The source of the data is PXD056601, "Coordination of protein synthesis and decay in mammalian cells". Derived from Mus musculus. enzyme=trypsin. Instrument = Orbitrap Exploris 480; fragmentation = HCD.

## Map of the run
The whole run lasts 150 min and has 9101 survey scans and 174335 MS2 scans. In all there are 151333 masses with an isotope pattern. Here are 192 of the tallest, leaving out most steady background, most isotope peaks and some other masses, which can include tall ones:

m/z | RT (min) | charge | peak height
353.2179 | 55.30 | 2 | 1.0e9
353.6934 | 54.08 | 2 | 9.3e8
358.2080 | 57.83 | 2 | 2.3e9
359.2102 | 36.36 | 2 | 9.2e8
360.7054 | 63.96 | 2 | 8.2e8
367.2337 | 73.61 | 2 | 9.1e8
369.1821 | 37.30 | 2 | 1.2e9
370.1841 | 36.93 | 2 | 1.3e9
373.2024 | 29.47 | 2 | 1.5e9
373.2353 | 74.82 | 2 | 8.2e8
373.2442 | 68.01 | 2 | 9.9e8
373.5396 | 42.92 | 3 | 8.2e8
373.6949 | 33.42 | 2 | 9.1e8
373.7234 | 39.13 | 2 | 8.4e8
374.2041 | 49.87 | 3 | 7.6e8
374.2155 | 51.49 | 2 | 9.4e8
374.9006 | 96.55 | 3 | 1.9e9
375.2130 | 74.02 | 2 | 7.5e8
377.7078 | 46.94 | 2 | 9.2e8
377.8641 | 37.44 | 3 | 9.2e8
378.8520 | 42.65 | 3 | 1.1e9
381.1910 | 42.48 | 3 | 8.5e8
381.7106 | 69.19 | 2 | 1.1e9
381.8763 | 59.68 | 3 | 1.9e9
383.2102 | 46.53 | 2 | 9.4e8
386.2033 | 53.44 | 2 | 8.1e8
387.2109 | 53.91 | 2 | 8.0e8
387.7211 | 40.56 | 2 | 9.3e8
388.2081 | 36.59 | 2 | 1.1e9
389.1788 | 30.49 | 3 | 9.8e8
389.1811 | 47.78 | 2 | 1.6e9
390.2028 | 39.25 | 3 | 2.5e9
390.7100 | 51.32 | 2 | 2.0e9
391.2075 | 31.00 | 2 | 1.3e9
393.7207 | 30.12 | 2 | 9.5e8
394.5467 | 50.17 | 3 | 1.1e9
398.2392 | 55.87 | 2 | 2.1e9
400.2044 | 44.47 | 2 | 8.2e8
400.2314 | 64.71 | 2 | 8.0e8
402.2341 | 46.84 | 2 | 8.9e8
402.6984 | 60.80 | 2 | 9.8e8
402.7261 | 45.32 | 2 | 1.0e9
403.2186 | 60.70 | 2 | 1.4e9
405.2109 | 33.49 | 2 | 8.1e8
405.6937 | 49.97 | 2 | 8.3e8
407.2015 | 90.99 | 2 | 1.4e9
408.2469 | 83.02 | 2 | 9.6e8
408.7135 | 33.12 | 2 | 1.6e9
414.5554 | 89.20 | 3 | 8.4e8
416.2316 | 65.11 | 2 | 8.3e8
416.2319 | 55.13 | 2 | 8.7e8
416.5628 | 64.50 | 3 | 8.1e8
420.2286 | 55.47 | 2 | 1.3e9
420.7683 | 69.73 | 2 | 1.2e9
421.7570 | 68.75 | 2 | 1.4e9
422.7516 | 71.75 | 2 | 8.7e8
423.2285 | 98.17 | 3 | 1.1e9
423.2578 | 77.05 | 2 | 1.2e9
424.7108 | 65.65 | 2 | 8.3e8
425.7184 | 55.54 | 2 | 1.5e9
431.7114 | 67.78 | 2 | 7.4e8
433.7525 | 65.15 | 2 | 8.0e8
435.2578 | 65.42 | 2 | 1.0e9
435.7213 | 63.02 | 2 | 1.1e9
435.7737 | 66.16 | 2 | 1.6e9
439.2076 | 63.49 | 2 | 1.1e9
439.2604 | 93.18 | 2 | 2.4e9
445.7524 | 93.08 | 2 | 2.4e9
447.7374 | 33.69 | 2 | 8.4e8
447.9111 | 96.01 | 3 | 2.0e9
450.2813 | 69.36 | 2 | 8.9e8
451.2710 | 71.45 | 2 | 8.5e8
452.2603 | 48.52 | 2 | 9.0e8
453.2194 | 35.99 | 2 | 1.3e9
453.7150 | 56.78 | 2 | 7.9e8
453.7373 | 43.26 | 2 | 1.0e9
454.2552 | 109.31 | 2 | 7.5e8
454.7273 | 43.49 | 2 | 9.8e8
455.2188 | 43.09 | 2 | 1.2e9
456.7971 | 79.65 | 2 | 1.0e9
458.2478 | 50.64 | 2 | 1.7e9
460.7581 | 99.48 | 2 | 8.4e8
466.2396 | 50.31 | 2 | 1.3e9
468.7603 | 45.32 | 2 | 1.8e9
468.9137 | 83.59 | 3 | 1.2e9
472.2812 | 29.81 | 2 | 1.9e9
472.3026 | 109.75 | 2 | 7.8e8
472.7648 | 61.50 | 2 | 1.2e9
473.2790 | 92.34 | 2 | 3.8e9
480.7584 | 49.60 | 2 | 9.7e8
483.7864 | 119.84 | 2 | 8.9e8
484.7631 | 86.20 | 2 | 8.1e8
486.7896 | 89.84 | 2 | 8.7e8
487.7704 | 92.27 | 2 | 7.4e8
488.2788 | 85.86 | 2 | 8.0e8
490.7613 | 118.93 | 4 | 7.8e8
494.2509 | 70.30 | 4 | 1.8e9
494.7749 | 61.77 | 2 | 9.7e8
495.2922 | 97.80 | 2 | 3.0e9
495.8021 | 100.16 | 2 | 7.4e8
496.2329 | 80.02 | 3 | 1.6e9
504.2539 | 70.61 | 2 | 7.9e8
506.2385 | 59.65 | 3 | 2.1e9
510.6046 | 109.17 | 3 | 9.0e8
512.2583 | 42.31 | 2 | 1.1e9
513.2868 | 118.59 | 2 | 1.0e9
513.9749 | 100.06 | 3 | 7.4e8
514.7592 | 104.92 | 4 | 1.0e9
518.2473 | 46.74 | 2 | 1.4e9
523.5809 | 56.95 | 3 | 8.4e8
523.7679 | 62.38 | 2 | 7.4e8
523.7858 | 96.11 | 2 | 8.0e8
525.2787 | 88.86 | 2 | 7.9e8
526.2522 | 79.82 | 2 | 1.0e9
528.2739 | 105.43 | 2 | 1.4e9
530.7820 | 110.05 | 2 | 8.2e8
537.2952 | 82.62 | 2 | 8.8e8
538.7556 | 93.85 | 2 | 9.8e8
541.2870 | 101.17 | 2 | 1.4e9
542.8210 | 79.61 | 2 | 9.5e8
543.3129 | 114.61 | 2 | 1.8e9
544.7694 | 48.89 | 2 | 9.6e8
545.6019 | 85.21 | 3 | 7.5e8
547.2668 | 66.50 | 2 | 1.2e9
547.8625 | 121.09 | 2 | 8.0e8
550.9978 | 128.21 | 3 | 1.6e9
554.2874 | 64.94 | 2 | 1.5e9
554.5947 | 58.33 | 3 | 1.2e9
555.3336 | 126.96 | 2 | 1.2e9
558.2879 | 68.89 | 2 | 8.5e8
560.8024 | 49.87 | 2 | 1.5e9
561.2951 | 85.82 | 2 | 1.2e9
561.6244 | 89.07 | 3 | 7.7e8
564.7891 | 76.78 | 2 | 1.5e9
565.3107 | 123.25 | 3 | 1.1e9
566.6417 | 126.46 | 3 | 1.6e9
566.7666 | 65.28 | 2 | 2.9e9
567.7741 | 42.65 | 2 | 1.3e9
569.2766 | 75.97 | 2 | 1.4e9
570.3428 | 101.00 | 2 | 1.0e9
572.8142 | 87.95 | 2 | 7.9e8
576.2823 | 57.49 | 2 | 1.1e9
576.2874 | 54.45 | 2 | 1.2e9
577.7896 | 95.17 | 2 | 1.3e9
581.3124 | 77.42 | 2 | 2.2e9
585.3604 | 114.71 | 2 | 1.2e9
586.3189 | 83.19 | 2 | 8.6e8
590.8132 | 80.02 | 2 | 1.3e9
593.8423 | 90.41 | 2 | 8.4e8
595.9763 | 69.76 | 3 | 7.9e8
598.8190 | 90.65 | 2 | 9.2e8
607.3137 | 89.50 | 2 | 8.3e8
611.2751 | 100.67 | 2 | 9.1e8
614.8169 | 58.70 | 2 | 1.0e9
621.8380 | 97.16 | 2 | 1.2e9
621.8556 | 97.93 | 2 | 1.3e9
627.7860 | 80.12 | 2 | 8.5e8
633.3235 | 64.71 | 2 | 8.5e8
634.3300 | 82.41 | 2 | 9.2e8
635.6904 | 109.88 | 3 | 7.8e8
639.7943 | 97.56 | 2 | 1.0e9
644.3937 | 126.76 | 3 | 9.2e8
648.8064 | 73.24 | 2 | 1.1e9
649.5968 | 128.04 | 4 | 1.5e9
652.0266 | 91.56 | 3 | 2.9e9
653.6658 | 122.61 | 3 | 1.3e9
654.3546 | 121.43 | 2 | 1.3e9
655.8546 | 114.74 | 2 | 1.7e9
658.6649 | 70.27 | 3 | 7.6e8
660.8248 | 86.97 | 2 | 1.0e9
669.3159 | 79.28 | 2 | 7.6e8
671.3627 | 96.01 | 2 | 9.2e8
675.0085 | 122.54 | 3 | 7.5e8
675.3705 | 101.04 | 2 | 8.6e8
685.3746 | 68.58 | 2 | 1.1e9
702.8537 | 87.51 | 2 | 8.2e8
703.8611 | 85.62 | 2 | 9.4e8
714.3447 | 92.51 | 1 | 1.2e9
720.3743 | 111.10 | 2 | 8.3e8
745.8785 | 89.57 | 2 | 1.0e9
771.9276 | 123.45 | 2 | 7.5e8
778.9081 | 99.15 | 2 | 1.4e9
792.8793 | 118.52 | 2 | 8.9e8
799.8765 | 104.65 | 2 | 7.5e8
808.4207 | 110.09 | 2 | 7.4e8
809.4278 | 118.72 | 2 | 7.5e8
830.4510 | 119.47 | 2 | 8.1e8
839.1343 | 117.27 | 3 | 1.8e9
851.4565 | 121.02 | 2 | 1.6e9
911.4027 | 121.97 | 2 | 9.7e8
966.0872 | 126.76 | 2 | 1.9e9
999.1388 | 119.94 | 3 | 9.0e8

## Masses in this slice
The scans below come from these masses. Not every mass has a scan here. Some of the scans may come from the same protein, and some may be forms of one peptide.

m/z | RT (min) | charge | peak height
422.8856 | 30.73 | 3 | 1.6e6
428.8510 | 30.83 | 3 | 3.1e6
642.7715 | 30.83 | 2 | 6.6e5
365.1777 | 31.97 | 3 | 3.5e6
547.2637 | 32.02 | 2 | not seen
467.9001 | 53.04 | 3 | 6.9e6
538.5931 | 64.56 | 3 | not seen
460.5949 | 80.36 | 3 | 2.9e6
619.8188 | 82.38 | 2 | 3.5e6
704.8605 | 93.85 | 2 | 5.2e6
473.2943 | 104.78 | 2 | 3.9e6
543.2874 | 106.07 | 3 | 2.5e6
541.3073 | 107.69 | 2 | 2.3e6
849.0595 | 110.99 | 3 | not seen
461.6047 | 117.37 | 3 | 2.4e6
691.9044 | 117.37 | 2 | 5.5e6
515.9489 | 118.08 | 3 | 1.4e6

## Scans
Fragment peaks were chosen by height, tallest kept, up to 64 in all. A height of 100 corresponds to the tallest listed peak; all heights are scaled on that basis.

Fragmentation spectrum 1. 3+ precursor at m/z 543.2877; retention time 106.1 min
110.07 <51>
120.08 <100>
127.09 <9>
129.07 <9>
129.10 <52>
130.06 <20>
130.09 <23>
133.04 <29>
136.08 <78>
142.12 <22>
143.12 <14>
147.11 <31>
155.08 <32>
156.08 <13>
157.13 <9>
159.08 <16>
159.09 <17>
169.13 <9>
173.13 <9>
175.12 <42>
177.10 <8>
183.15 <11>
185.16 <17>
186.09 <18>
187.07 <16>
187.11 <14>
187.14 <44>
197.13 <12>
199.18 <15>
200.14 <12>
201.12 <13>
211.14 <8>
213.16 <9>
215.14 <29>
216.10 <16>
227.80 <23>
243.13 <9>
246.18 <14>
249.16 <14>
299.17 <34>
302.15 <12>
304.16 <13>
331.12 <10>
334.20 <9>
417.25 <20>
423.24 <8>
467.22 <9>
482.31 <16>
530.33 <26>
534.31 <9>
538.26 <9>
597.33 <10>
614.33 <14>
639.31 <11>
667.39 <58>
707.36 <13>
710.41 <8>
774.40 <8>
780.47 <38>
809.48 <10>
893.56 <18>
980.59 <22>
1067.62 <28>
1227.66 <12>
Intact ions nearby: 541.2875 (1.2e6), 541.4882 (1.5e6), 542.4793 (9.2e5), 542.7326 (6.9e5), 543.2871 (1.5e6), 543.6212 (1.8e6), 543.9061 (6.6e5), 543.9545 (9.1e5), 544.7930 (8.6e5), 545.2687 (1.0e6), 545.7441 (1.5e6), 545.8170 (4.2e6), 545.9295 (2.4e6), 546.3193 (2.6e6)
Annotation: [(667.39, "y5"), (110.07, "imm H"), (187.14, "a2"), (175.12, "y1"), (780.47, "y6"), (215.14, "b2"), (133.04, "imm C(cam)"), (1067.62, "y9"), (530.33, "y4"), (980.59, "y8"), (417.25, "y3"), (893.56, "y7"), (614.33, "y10^2"), (707.36, "y12^2"), (304.16, "y2"), (1227.66, "y10"), (197.13, "b2-H2O"), (534.31, "y9^2"), (334.20, "y5^2")]
Suggested sequence: ITGEC(cam)SSLIHLLER, 99%

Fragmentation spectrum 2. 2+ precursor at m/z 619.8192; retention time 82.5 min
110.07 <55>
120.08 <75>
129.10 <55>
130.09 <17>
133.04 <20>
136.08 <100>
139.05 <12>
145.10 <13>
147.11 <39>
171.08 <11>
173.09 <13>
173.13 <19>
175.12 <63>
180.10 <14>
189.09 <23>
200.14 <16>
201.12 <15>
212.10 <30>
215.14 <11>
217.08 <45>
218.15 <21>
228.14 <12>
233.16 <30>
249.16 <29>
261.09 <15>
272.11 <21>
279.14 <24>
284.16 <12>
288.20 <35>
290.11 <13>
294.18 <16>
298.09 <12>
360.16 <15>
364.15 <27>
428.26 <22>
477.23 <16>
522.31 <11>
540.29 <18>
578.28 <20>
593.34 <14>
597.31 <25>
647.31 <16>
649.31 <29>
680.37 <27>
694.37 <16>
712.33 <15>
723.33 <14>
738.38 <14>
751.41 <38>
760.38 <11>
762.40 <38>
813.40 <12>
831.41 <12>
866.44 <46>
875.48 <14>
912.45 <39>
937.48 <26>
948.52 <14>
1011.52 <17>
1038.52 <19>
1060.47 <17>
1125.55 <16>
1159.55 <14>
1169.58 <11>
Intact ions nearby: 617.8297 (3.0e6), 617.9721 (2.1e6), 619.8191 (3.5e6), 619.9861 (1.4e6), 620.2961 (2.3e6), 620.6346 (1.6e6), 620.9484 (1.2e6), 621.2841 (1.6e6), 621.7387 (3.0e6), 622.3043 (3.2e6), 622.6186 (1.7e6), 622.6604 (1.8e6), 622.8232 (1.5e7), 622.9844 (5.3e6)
Annotation: [(136.08, "imm Y"), (175.12, "y1"), (866.44, "y8"), (751.41, "y7"), (680.37, "y6"), (937.48, "y9"), (173.13, "a2"), (1038.52, "y10"), (1125.55, "y11"), (201.12, "b2"), (593.34, "y5"), (284.16, "b3-H2O")]
Suggested sequence: LSTADASAYLAR, 99%

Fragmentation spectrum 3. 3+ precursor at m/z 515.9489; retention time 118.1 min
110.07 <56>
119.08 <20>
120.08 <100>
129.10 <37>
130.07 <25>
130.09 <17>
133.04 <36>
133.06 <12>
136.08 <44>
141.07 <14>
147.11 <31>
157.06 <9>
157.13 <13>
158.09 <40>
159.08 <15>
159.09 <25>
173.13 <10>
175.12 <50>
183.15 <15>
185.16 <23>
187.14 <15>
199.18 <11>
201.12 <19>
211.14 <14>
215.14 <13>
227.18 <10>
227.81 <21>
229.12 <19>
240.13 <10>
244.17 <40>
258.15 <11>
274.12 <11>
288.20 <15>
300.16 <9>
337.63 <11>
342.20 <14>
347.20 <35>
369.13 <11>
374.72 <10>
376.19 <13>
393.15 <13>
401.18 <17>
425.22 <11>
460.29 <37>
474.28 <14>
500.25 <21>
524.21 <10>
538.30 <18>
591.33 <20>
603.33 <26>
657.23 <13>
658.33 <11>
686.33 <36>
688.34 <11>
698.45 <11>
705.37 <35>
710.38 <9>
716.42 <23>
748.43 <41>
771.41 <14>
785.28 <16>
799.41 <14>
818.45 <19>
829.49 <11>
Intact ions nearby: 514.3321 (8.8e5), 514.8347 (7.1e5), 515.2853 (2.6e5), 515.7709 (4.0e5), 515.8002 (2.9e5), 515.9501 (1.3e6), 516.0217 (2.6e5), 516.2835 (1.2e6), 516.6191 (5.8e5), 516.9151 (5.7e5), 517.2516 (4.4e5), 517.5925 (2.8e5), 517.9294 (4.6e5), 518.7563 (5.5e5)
Annotation: [(175.12, "y1"), (158.09, "y1-NH3"), (460.29, "y4"), (347.20, "y3"), (705.37, "y6"), (591.33, "y5"), (818.45, "y7"), (688.34, "y6-NH3"), (258.15, "b2"), (240.13, "b2-H2O"), (710.38, "b6-H2O")]
Suggested sequence: EKVEEILNMLTAR, 99%

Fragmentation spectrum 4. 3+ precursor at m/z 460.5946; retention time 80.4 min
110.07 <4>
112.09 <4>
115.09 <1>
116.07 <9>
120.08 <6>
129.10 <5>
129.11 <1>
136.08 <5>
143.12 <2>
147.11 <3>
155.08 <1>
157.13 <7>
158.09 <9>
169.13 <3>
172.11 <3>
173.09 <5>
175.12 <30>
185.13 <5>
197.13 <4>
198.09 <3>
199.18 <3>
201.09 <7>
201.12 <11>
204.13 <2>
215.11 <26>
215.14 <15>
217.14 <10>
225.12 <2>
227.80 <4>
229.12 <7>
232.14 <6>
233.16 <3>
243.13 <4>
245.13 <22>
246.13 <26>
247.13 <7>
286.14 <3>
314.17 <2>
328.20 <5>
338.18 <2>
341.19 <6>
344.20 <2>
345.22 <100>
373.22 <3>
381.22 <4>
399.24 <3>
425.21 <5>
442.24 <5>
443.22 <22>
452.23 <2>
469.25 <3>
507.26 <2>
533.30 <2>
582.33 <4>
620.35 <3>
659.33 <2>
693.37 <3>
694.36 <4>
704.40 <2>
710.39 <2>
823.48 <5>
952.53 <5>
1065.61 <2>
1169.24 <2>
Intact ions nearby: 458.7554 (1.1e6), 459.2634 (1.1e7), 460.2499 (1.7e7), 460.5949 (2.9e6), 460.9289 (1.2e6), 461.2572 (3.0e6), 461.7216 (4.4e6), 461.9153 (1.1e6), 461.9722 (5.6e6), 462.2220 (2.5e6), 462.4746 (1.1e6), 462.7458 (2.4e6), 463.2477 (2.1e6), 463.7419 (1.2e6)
Annotation: [(157.13, "a2"), (341.19, "y3"), (823.48, "y7"), (952.53, "y8"), (185.13, "b2"), (129.10, "y1-H2O"), (582.33, "y5"), (110.07, "imm H"), (147.11, "y1"), (693.37, "y6-NH3"), (469.25, "y4"), (452.23, "y4-NH3"), (533.30, "y9^2"), (314.17, "b3"), (710.39, "y6"), (204.13, "y2"), (1065.61, "y9")]
Suggested sequence: IAELELQLQHGK selected as M+1, 90%

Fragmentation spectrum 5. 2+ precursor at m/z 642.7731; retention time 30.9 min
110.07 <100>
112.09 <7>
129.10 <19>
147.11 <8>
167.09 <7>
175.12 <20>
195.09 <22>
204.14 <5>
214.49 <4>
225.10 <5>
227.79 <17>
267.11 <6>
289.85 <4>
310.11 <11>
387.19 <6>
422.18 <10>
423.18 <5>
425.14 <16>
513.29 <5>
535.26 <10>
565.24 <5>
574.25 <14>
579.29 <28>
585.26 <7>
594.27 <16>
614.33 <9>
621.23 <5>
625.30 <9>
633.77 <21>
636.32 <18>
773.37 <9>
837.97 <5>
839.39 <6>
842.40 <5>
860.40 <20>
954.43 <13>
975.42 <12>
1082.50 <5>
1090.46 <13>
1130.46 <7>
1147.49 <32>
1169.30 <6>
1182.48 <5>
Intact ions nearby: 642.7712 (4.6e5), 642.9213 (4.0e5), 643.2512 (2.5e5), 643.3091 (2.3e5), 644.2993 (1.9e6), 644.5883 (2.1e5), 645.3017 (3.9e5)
Annotation: [(110.07, "imm H"), (1147.49, "y10"), (195.09, "b2"), (633.77, "parent-H2O^2"), (860.40, "y7"), (175.12, "y1"), (636.32, "y5"), (425.14, "b4"), (574.25, "y10^2"), (1090.46, "y9"), (975.42, "y8"), (310.11, "b3"), (422.18, "y3"), (535.26, "y4"), (773.37, "y6"), (112.09, "imm R-NH3"), (167.09, "a2"), (1130.46, "y10-NH3"), (387.19, "y6^2"), (842.40, "y7-H2O"), (565.24, "y10-H2O^2"), (225.10, "internal SH"), (423.18, "b8-H2O^2")]
Suggested sequence: HGDDSHTISC(cam)R, 99%

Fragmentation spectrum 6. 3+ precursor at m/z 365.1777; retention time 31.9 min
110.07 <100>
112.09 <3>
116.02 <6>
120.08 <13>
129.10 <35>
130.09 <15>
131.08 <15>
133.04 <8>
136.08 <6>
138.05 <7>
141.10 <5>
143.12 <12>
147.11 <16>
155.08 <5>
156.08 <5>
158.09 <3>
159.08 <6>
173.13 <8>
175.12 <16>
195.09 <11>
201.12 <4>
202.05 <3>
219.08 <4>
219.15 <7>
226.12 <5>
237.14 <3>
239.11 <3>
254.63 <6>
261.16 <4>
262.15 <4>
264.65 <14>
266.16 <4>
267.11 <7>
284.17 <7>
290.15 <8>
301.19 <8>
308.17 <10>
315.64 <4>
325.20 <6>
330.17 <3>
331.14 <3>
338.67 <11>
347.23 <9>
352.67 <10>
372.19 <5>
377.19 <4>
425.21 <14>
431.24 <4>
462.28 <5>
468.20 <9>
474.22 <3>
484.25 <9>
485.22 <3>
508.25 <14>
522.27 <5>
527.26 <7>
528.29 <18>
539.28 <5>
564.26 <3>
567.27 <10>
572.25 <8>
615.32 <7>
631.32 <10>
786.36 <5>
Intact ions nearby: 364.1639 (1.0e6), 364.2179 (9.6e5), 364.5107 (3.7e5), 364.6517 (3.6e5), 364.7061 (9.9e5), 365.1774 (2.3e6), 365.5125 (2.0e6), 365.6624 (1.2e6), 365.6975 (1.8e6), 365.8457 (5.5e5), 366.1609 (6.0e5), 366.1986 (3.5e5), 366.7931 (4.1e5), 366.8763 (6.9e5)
Annotation: [(110.07, "imm H"), (129.10, "y1-H2O"), (147.11, "y1"), (131.08, "y2^2"), (130.09, "y1-NH3"), (195.09, "b2"), (567.27, "b5"), (352.67, "b6^2"), (308.17, "b3"), (468.20, "b4"), (133.04, "imm C(cam)"), (527.26, "y4"), (539.28, "a5"), (786.36, "y6"), (372.19, "y3-H2O"), (261.16, "y2"), (474.22, "b8^2"), (331.14, "internal GIC(cam)")]
Suggested sequence: HGIC(cam)VHENK, 99%

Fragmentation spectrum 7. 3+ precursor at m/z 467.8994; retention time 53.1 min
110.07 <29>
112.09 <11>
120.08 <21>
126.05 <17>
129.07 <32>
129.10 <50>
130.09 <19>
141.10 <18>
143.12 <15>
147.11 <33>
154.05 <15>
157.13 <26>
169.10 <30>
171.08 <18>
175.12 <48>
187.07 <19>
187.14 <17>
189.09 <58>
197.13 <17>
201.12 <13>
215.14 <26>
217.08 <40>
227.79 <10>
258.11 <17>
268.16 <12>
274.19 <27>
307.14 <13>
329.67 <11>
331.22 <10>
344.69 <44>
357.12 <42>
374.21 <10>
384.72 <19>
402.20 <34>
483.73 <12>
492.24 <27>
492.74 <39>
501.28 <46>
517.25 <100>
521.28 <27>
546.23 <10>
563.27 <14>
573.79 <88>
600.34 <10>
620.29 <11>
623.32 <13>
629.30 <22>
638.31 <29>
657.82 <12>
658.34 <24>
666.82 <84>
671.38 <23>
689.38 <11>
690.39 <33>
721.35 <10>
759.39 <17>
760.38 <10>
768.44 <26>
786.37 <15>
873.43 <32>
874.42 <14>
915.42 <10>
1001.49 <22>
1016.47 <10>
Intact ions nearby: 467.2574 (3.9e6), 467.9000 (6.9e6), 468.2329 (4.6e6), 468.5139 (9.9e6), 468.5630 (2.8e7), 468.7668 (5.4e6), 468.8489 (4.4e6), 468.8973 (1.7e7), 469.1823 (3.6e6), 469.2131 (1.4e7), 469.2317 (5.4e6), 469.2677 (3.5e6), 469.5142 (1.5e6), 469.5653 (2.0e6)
Annotation: [(189.09, "a2"), (175.12, "y1"), (217.08, "b2"), (492.74, "y8-NH3^2"), (873.43, "y7"), (110.07, "imm H"), (521.28, "y4"), (492.24, "y8-H2O^2"), (658.34, "y5"), (1001.49, "y8"), (120.08, "imm F"), (759.39, "y6"), (657.82, "y11^2"), (329.67, "y5^2"), (112.09, "imm R-NH3"), (374.21, "y3")]
Suggested sequence: SEAIQNTHFQAR, 99%

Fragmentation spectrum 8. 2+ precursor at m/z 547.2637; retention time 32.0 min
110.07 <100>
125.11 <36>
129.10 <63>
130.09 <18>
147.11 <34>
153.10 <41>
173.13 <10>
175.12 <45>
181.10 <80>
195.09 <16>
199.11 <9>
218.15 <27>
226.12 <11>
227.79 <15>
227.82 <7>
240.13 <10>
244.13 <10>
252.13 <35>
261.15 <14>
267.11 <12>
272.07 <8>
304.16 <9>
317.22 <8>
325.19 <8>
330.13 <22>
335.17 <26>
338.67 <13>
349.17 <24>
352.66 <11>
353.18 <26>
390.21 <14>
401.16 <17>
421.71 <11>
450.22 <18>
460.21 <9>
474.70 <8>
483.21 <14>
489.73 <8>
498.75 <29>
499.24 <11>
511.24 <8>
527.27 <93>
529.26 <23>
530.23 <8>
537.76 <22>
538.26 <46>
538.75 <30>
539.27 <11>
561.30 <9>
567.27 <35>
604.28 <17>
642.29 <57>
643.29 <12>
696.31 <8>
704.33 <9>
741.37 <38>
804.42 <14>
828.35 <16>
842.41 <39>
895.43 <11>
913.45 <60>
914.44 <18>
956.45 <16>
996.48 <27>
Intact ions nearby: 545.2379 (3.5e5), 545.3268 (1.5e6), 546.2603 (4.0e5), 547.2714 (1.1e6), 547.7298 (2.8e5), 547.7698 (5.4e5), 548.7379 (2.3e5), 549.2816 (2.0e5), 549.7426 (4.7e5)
The same neutral mass as scan 6, in a different charge state and at about the same time. Recurring here: that scan's b2, b5, b6^2, y1, y2 and y4.
Annotation: [(110.07, "imm H"), (527.27, "y4"), (129.10, "y1-H2O"), (538.26, "parent-H2O^2"), (567.27, "b5"), (147.11, "y1"), (538.75, "parent-NH3^2"), (130.09, "y1-NH3"), (450.22, "y7^2"), (956.45, "y8"), (195.09, "b2"), (390.21, "y3"), (261.15, "y2"), (352.66, "b6^2"), (539.27, "a5"), (244.13, "y2-NH3"), (704.33, "b6")]
Suggested sequence: HGIC(cam)VHENK, 99%

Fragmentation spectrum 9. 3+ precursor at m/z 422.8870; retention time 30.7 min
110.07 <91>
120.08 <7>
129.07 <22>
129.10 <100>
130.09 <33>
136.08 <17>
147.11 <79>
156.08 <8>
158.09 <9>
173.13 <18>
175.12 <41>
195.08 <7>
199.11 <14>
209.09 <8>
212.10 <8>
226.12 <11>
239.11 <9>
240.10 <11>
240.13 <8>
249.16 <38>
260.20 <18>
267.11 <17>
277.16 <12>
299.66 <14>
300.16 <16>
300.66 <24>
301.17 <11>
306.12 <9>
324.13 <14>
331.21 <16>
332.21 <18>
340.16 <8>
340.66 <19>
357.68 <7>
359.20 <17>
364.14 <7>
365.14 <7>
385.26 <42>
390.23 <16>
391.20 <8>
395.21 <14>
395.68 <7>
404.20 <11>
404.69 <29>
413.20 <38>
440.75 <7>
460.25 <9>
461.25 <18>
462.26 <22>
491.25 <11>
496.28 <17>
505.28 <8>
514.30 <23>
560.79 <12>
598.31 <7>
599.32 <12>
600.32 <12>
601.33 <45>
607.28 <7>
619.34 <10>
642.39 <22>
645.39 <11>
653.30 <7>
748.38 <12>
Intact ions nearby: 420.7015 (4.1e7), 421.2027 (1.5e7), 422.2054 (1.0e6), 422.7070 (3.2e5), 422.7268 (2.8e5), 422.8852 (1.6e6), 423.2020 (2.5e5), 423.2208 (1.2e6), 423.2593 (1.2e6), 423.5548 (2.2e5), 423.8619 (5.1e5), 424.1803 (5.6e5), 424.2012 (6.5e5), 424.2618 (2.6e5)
Annotation: [(110.07, "imm H"), (385.26, "y3"), (175.12, "y1"), (514.30, "y4"), (642.39, "y5"), (390.23, "y6^2"), (395.21, "internal HKE"), (560.79, "y9-NH3^2"), (240.10, "b2-H2O"), (158.09, "y1-NH3"), (505.28, "y8^2"), (440.75, "y7^2")]
Suggested sequence: EQETHKEPIR, 99%

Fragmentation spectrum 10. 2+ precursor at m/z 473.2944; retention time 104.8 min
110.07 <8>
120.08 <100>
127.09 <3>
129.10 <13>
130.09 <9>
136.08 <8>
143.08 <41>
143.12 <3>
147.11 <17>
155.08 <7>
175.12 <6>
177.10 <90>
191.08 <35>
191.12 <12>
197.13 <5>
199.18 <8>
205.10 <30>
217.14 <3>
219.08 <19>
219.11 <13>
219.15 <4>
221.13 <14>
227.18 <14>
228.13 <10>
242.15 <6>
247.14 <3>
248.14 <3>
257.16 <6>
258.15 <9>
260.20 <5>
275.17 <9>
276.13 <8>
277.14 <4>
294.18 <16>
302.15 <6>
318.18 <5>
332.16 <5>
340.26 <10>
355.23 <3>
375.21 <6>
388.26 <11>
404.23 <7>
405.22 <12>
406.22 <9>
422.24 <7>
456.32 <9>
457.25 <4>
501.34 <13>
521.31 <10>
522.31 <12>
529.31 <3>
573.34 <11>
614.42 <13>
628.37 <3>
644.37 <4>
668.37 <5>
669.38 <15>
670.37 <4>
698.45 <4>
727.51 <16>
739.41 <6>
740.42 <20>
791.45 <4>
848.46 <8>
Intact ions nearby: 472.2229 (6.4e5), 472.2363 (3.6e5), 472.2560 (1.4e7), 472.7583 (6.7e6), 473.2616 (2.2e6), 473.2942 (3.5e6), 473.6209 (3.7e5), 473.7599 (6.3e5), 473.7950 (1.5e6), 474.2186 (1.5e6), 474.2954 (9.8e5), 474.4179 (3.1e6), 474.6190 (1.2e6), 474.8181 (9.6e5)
Annotation: [(191.08, "a2"), (219.08, "b2"), (147.11, "y1"), (727.51, "y6"), (614.42, "y5"), (129.10, "y1-H2O"), (501.34, "y4"), (388.26, "y3"), (275.17, "y2"), (130.09, "y1-NH3"), (258.15, "y2-NH3"), (257.16, "y2-H2O"), (332.16, "b3")]
Suggested sequence: SMLLLLQK, 99%

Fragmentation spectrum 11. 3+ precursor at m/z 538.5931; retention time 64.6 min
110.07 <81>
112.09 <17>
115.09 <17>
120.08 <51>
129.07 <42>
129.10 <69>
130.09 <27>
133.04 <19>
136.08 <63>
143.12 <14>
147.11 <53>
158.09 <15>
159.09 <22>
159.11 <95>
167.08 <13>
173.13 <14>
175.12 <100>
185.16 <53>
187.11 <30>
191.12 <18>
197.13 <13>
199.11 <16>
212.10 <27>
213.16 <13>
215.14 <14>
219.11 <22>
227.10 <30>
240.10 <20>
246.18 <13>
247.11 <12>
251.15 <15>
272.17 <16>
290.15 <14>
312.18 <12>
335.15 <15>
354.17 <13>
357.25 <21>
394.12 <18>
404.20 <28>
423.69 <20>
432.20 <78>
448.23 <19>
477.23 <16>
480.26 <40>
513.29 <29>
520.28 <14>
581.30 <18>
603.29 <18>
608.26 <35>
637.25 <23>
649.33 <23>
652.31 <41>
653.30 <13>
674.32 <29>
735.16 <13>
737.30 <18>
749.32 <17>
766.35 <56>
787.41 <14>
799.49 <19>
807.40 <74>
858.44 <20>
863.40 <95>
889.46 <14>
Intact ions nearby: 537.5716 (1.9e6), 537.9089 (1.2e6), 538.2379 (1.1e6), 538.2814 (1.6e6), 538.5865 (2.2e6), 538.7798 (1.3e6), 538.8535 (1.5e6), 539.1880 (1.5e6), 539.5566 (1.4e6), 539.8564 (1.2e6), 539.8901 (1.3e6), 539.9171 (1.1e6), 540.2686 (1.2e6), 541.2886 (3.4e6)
Annotation: [(807.40, "parent^2"), (129.10, "y1-H2O"), (147.11, "y1"), (513.29, "y8^2"), (130.09, "y1-NH3"), (159.09, "imm W"), (357.25, "y3"), (240.10, "b2-H2O"), (799.49, "y6")]
Suggested sequence: EQEDSPEWQKPLK, 90%

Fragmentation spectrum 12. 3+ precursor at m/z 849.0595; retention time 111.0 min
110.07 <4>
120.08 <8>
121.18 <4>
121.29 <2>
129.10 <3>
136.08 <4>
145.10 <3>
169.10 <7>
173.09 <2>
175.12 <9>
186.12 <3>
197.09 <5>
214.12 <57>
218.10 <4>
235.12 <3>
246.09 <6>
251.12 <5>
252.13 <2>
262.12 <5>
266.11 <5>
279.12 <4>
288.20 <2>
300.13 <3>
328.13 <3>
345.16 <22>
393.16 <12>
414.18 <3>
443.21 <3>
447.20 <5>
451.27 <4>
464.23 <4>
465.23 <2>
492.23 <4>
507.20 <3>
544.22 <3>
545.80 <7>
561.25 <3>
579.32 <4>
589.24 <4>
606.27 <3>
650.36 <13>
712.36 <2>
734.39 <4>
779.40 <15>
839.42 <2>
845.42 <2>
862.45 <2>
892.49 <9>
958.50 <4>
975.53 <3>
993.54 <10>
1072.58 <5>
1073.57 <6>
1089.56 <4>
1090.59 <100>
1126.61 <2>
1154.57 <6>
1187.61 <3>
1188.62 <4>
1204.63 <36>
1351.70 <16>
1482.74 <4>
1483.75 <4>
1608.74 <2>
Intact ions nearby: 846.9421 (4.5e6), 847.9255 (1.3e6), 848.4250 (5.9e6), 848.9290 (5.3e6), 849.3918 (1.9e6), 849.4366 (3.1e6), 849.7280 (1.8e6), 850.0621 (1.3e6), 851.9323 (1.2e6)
Annotation: [(110.07, "imm H"), (958.50, "y9-NH3"), (734.39, "y7"), (145.10, "a2"), (129.10, "y1-H2O"), (975.53, "y9"), (173.09, "b2"), (862.45, "y8"), (845.42, "y8-NH3")]
Suggested sequence: TASQPC(cam)HPEMC(cam)LSALQGLSQAMK, 60%; anything else, 40%
Probably co-isolated: VNMFNPTLEAQYIR (2+, m/z 848.43): y1 175.12, b2 214.12, y2 288.20, b3 345.16, y3 451.27, b4 492.23, y4 579.32, b5 606.27, y5 650.36, y6 779.40, y7 892.49, y8 993.54, y9 1090.59, y10 1204.63, y11 1351.70, y12 1482.74

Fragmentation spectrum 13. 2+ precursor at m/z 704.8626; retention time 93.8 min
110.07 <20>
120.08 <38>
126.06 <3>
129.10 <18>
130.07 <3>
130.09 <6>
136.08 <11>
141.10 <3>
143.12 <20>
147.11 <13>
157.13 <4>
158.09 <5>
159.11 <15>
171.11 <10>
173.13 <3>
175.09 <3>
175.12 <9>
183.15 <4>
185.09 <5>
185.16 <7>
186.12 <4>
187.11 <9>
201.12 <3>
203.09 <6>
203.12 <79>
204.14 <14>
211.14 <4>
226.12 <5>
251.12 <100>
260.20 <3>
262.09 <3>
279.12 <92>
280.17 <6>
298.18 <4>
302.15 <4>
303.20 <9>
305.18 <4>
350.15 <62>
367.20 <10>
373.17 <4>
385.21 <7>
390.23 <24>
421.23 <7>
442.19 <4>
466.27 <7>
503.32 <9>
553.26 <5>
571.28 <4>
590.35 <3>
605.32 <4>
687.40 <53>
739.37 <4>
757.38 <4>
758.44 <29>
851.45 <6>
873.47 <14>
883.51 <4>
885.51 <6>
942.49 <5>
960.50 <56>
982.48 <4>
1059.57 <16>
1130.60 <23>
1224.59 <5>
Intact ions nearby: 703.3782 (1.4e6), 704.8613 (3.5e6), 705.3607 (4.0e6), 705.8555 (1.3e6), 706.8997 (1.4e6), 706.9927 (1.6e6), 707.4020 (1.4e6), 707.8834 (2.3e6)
Annotation: [(251.12, "a2"), (279.12, "b2"), (350.15, "b3"), (960.50, "y10"), (687.40, "y7"), (120.08, "imm F"), (758.44, "y8"), (390.23, "y4"), (1130.60, "y12"), (143.12, "internal AV-CO"), (129.10, "y1-H2O"), (1059.57, "y11"), (873.47, "y9"), (147.11, "y1"), (171.11, "internal AV"), (303.20, "y3"), (187.11, "y2-NH3"), (503.32, "y5"), (385.21, "internal PSLS"), (203.09, "internal MA"), (280.17, "internal PSL-H2O"), (130.09, "y1-NH3"), (942.49, "y10-H2O"), (185.09, "internal PS"), (302.15, "internal MAV"), (298.18, "internal PSL"), (373.17, "internal AVSD"), (186.12, "y2-H2O"), (175.09, "internal MA-CO"), (201.12, "internal SL"), (173.13, "internal SL-CO"), (590.35, "y6")]
Suggested sequence: FMAVSDAPSLSVGK, 99%

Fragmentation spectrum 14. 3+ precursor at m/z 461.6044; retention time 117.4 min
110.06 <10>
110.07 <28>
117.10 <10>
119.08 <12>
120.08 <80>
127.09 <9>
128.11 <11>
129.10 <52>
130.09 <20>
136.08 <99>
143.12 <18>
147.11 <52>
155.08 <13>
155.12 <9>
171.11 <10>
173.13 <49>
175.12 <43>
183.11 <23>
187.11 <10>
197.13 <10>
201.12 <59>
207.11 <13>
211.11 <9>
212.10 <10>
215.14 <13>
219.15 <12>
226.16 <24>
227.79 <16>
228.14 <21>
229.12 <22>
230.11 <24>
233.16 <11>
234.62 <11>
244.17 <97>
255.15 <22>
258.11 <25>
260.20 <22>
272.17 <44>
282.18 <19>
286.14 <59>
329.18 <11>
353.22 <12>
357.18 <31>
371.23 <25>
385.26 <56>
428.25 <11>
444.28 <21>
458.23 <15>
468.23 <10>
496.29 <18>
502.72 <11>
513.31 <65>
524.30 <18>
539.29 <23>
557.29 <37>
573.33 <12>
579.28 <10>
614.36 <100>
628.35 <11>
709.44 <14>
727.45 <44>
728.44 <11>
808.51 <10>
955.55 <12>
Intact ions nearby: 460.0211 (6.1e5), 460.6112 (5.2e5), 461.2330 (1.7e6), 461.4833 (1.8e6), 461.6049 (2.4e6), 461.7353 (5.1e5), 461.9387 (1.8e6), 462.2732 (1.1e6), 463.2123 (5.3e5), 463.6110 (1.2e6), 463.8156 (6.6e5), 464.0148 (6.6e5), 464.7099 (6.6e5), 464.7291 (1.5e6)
Annotation: [(614.36, "y5"), (513.31, "y4"), (201.12, "b2"), (385.26, "y3"), (173.13, "a2"), (272.17, "y2"), (727.45, "y6"), (175.12, "y1"), (557.29, "b5"), (357.18, "internal VQE"), (183.11, "b2-H2O"), (539.29, "b5-H2O"), (255.15, "y2-NH3"), (282.18, "b3-H2O"), (496.29, "y4-NH3"), (458.23, "internal TVQE"), (709.44, "y6-H2O"), (955.55, "y8"), (329.18, "internal TVQ"), (428.25, "b4"), (808.51, "y7-H2O")]
Suggested sequence: VTVQEVLTQLPR, 99%

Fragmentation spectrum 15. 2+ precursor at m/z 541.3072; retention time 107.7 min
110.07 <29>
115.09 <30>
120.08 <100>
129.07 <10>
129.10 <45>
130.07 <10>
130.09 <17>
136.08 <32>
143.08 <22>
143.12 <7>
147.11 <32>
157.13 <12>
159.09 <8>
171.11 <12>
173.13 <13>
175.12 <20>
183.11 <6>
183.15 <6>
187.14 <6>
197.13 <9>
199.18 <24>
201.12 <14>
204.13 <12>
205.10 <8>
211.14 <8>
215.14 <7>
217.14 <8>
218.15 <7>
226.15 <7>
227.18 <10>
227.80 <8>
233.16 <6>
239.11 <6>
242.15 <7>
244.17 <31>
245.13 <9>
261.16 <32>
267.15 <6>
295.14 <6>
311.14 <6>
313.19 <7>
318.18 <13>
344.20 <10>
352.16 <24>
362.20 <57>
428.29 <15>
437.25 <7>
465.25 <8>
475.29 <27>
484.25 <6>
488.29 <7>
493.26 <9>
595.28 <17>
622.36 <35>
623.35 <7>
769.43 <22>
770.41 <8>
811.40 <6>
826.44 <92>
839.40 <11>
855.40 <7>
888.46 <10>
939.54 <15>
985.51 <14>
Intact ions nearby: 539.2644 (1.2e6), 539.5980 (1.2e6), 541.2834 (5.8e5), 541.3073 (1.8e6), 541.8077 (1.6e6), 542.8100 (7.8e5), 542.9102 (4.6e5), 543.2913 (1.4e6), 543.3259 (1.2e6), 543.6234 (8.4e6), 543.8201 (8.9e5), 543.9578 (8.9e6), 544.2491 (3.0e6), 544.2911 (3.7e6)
Annotation: [(120.08, "imm F"), (826.44, "y8"), (362.20, "y4"), (129.10, "y1-H2O"), (622.36, "y6"), (147.11, "y1"), (261.16, "y3"), (115.09, "a2"), (475.29, "y5"), (352.16, "internal GFF"), (769.43, "y7"), (143.08, "b2"), (130.09, "y1-NH3"), (939.54, "y9"), (204.13, "y2"), (171.11, "internal IG"), (344.20, "y4-H2O"), (197.13, "internal IT-H2O"), (205.10, "internal GF"), (465.25, "internal IGFF"), (313.19, "b4"), (242.15, "internal AIG"), (143.12, "internal IG-CO"), (215.14, "internal IT"), (187.14, "internal IT-CO"), (295.14, "internal FF"), (267.15, "internal FF-CO")]
Suggested sequence: AAIGFFITGGK, 99%

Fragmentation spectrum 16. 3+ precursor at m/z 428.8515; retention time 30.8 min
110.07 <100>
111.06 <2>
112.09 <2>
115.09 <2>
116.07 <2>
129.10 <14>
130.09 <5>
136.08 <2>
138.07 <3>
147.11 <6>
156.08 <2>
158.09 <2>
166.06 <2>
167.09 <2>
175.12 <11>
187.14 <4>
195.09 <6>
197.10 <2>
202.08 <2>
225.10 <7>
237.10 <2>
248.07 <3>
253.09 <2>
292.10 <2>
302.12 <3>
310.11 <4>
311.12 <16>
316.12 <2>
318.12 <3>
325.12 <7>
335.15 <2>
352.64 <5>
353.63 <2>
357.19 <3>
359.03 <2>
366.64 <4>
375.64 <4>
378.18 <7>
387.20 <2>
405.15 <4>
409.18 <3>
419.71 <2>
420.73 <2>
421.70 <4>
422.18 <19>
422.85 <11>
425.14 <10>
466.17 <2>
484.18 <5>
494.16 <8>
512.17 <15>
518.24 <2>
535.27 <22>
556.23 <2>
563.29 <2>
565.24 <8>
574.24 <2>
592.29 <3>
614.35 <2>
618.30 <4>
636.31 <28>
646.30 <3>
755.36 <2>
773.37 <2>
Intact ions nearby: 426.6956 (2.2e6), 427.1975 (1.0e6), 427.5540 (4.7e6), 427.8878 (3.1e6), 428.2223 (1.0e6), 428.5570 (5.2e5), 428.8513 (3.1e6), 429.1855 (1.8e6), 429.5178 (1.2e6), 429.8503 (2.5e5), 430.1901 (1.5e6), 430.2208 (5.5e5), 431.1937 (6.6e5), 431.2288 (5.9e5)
The same neutral mass as scan 5, at another charge and at about the same time. The peaks in common include scan 5's b3, b4, y1, y3, y4, y5, y6 and y10^2.
Annotation: [(110.07, "imm H"), (636.31, "y5"), (535.27, "y4"), (422.18, "y3"), (512.17, "b5"), (175.12, "y1"), (422.85, "parent-H2O^3"), (425.14, "b4"), (494.16, "b5-H2O"), (565.24, "y10-H2O^2"), (325.12, "b6^2"), (225.10, "internal SH"), (378.18, "y6-H2O^2"), (195.09, "b2"), (484.18, "a5"), (366.64, "b7-H2O^2"), (310.11, "b3"), (405.15, "y3-NH3"), (421.70, "y7-H2O^2"), (375.64, "b7^2"), (618.30, "y5-H2O"), (318.12, "y2-NH3"), (248.07, "internal SC(cam)"), (158.09, "y1-NH3"), (316.12, "b6-H2O^2"), (112.09, "imm R-NH3"), (574.24, "y10^2"), (755.36, "y6-H2O"), (773.37, "y6"), (167.09, "a2"), (335.15, "y2"), (518.24, "y4-NH3"), (197.10, "internal SH-CO"), (292.10, "b3-H2O")]
Suggested sequence: HGDDSHTISC(cam)R, 99%

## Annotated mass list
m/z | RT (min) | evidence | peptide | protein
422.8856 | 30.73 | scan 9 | EQETHKEPIR | Orc1
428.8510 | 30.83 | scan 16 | HGDDSHTISC(cam)R | Focad
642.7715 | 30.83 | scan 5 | HGDDSHTISC(cam)R | Focad
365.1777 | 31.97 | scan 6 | HGIC(cam)VHENK | Zdhhc13
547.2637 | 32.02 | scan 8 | HGIC(cam)VHENK | Zdhhc13
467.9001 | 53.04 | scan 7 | SEAIQNTHFQAR | Focad
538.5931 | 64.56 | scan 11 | EQEDSPEWQKPLK | Orc1
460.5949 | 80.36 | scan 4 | IAELELQLQHGK selected as M+1 | Focad
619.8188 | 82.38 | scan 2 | LSTADASAYLAR | Ndor1
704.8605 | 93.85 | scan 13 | FMAVSDAPSLSVGK | Focad
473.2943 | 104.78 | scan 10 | SMLLLLQK | Focad
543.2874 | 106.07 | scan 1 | ITGEC(cam)SSLIHLLER | Focad
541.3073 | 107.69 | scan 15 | AAIGFFITGGK | Focad
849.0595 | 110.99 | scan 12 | TASQPC(cam)HPEMC(cam)LSALQGLSQAMK (uncertain) | Focad, if the peptide is right
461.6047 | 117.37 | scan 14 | VTVQEVLTQLPR | Focad
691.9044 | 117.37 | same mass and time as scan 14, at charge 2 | VTVQEVLTQLPR | Focad
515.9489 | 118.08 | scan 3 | EKVEEILNMLTAR | Focad

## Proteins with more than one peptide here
- Scans 1, 3, 4, 5, 7, 10, 13, 14, 15 and 16: 9 peptides of Focadhesin (Focad, A2AKG8). These scans cover residues 282-295, 393-403, 564-577, 906-917, 1057-1069, 1292-1303, 1363-1373 and 1721-1740 of its 1798 residues. Scan 12 may belong here too.
- Scans 9 and 11: 2 peptides of Origin recognition complex subunit 1 (Orc1, Q9Z1N2). These scans cover residues 177-189 and 359-368 of its 840 residues.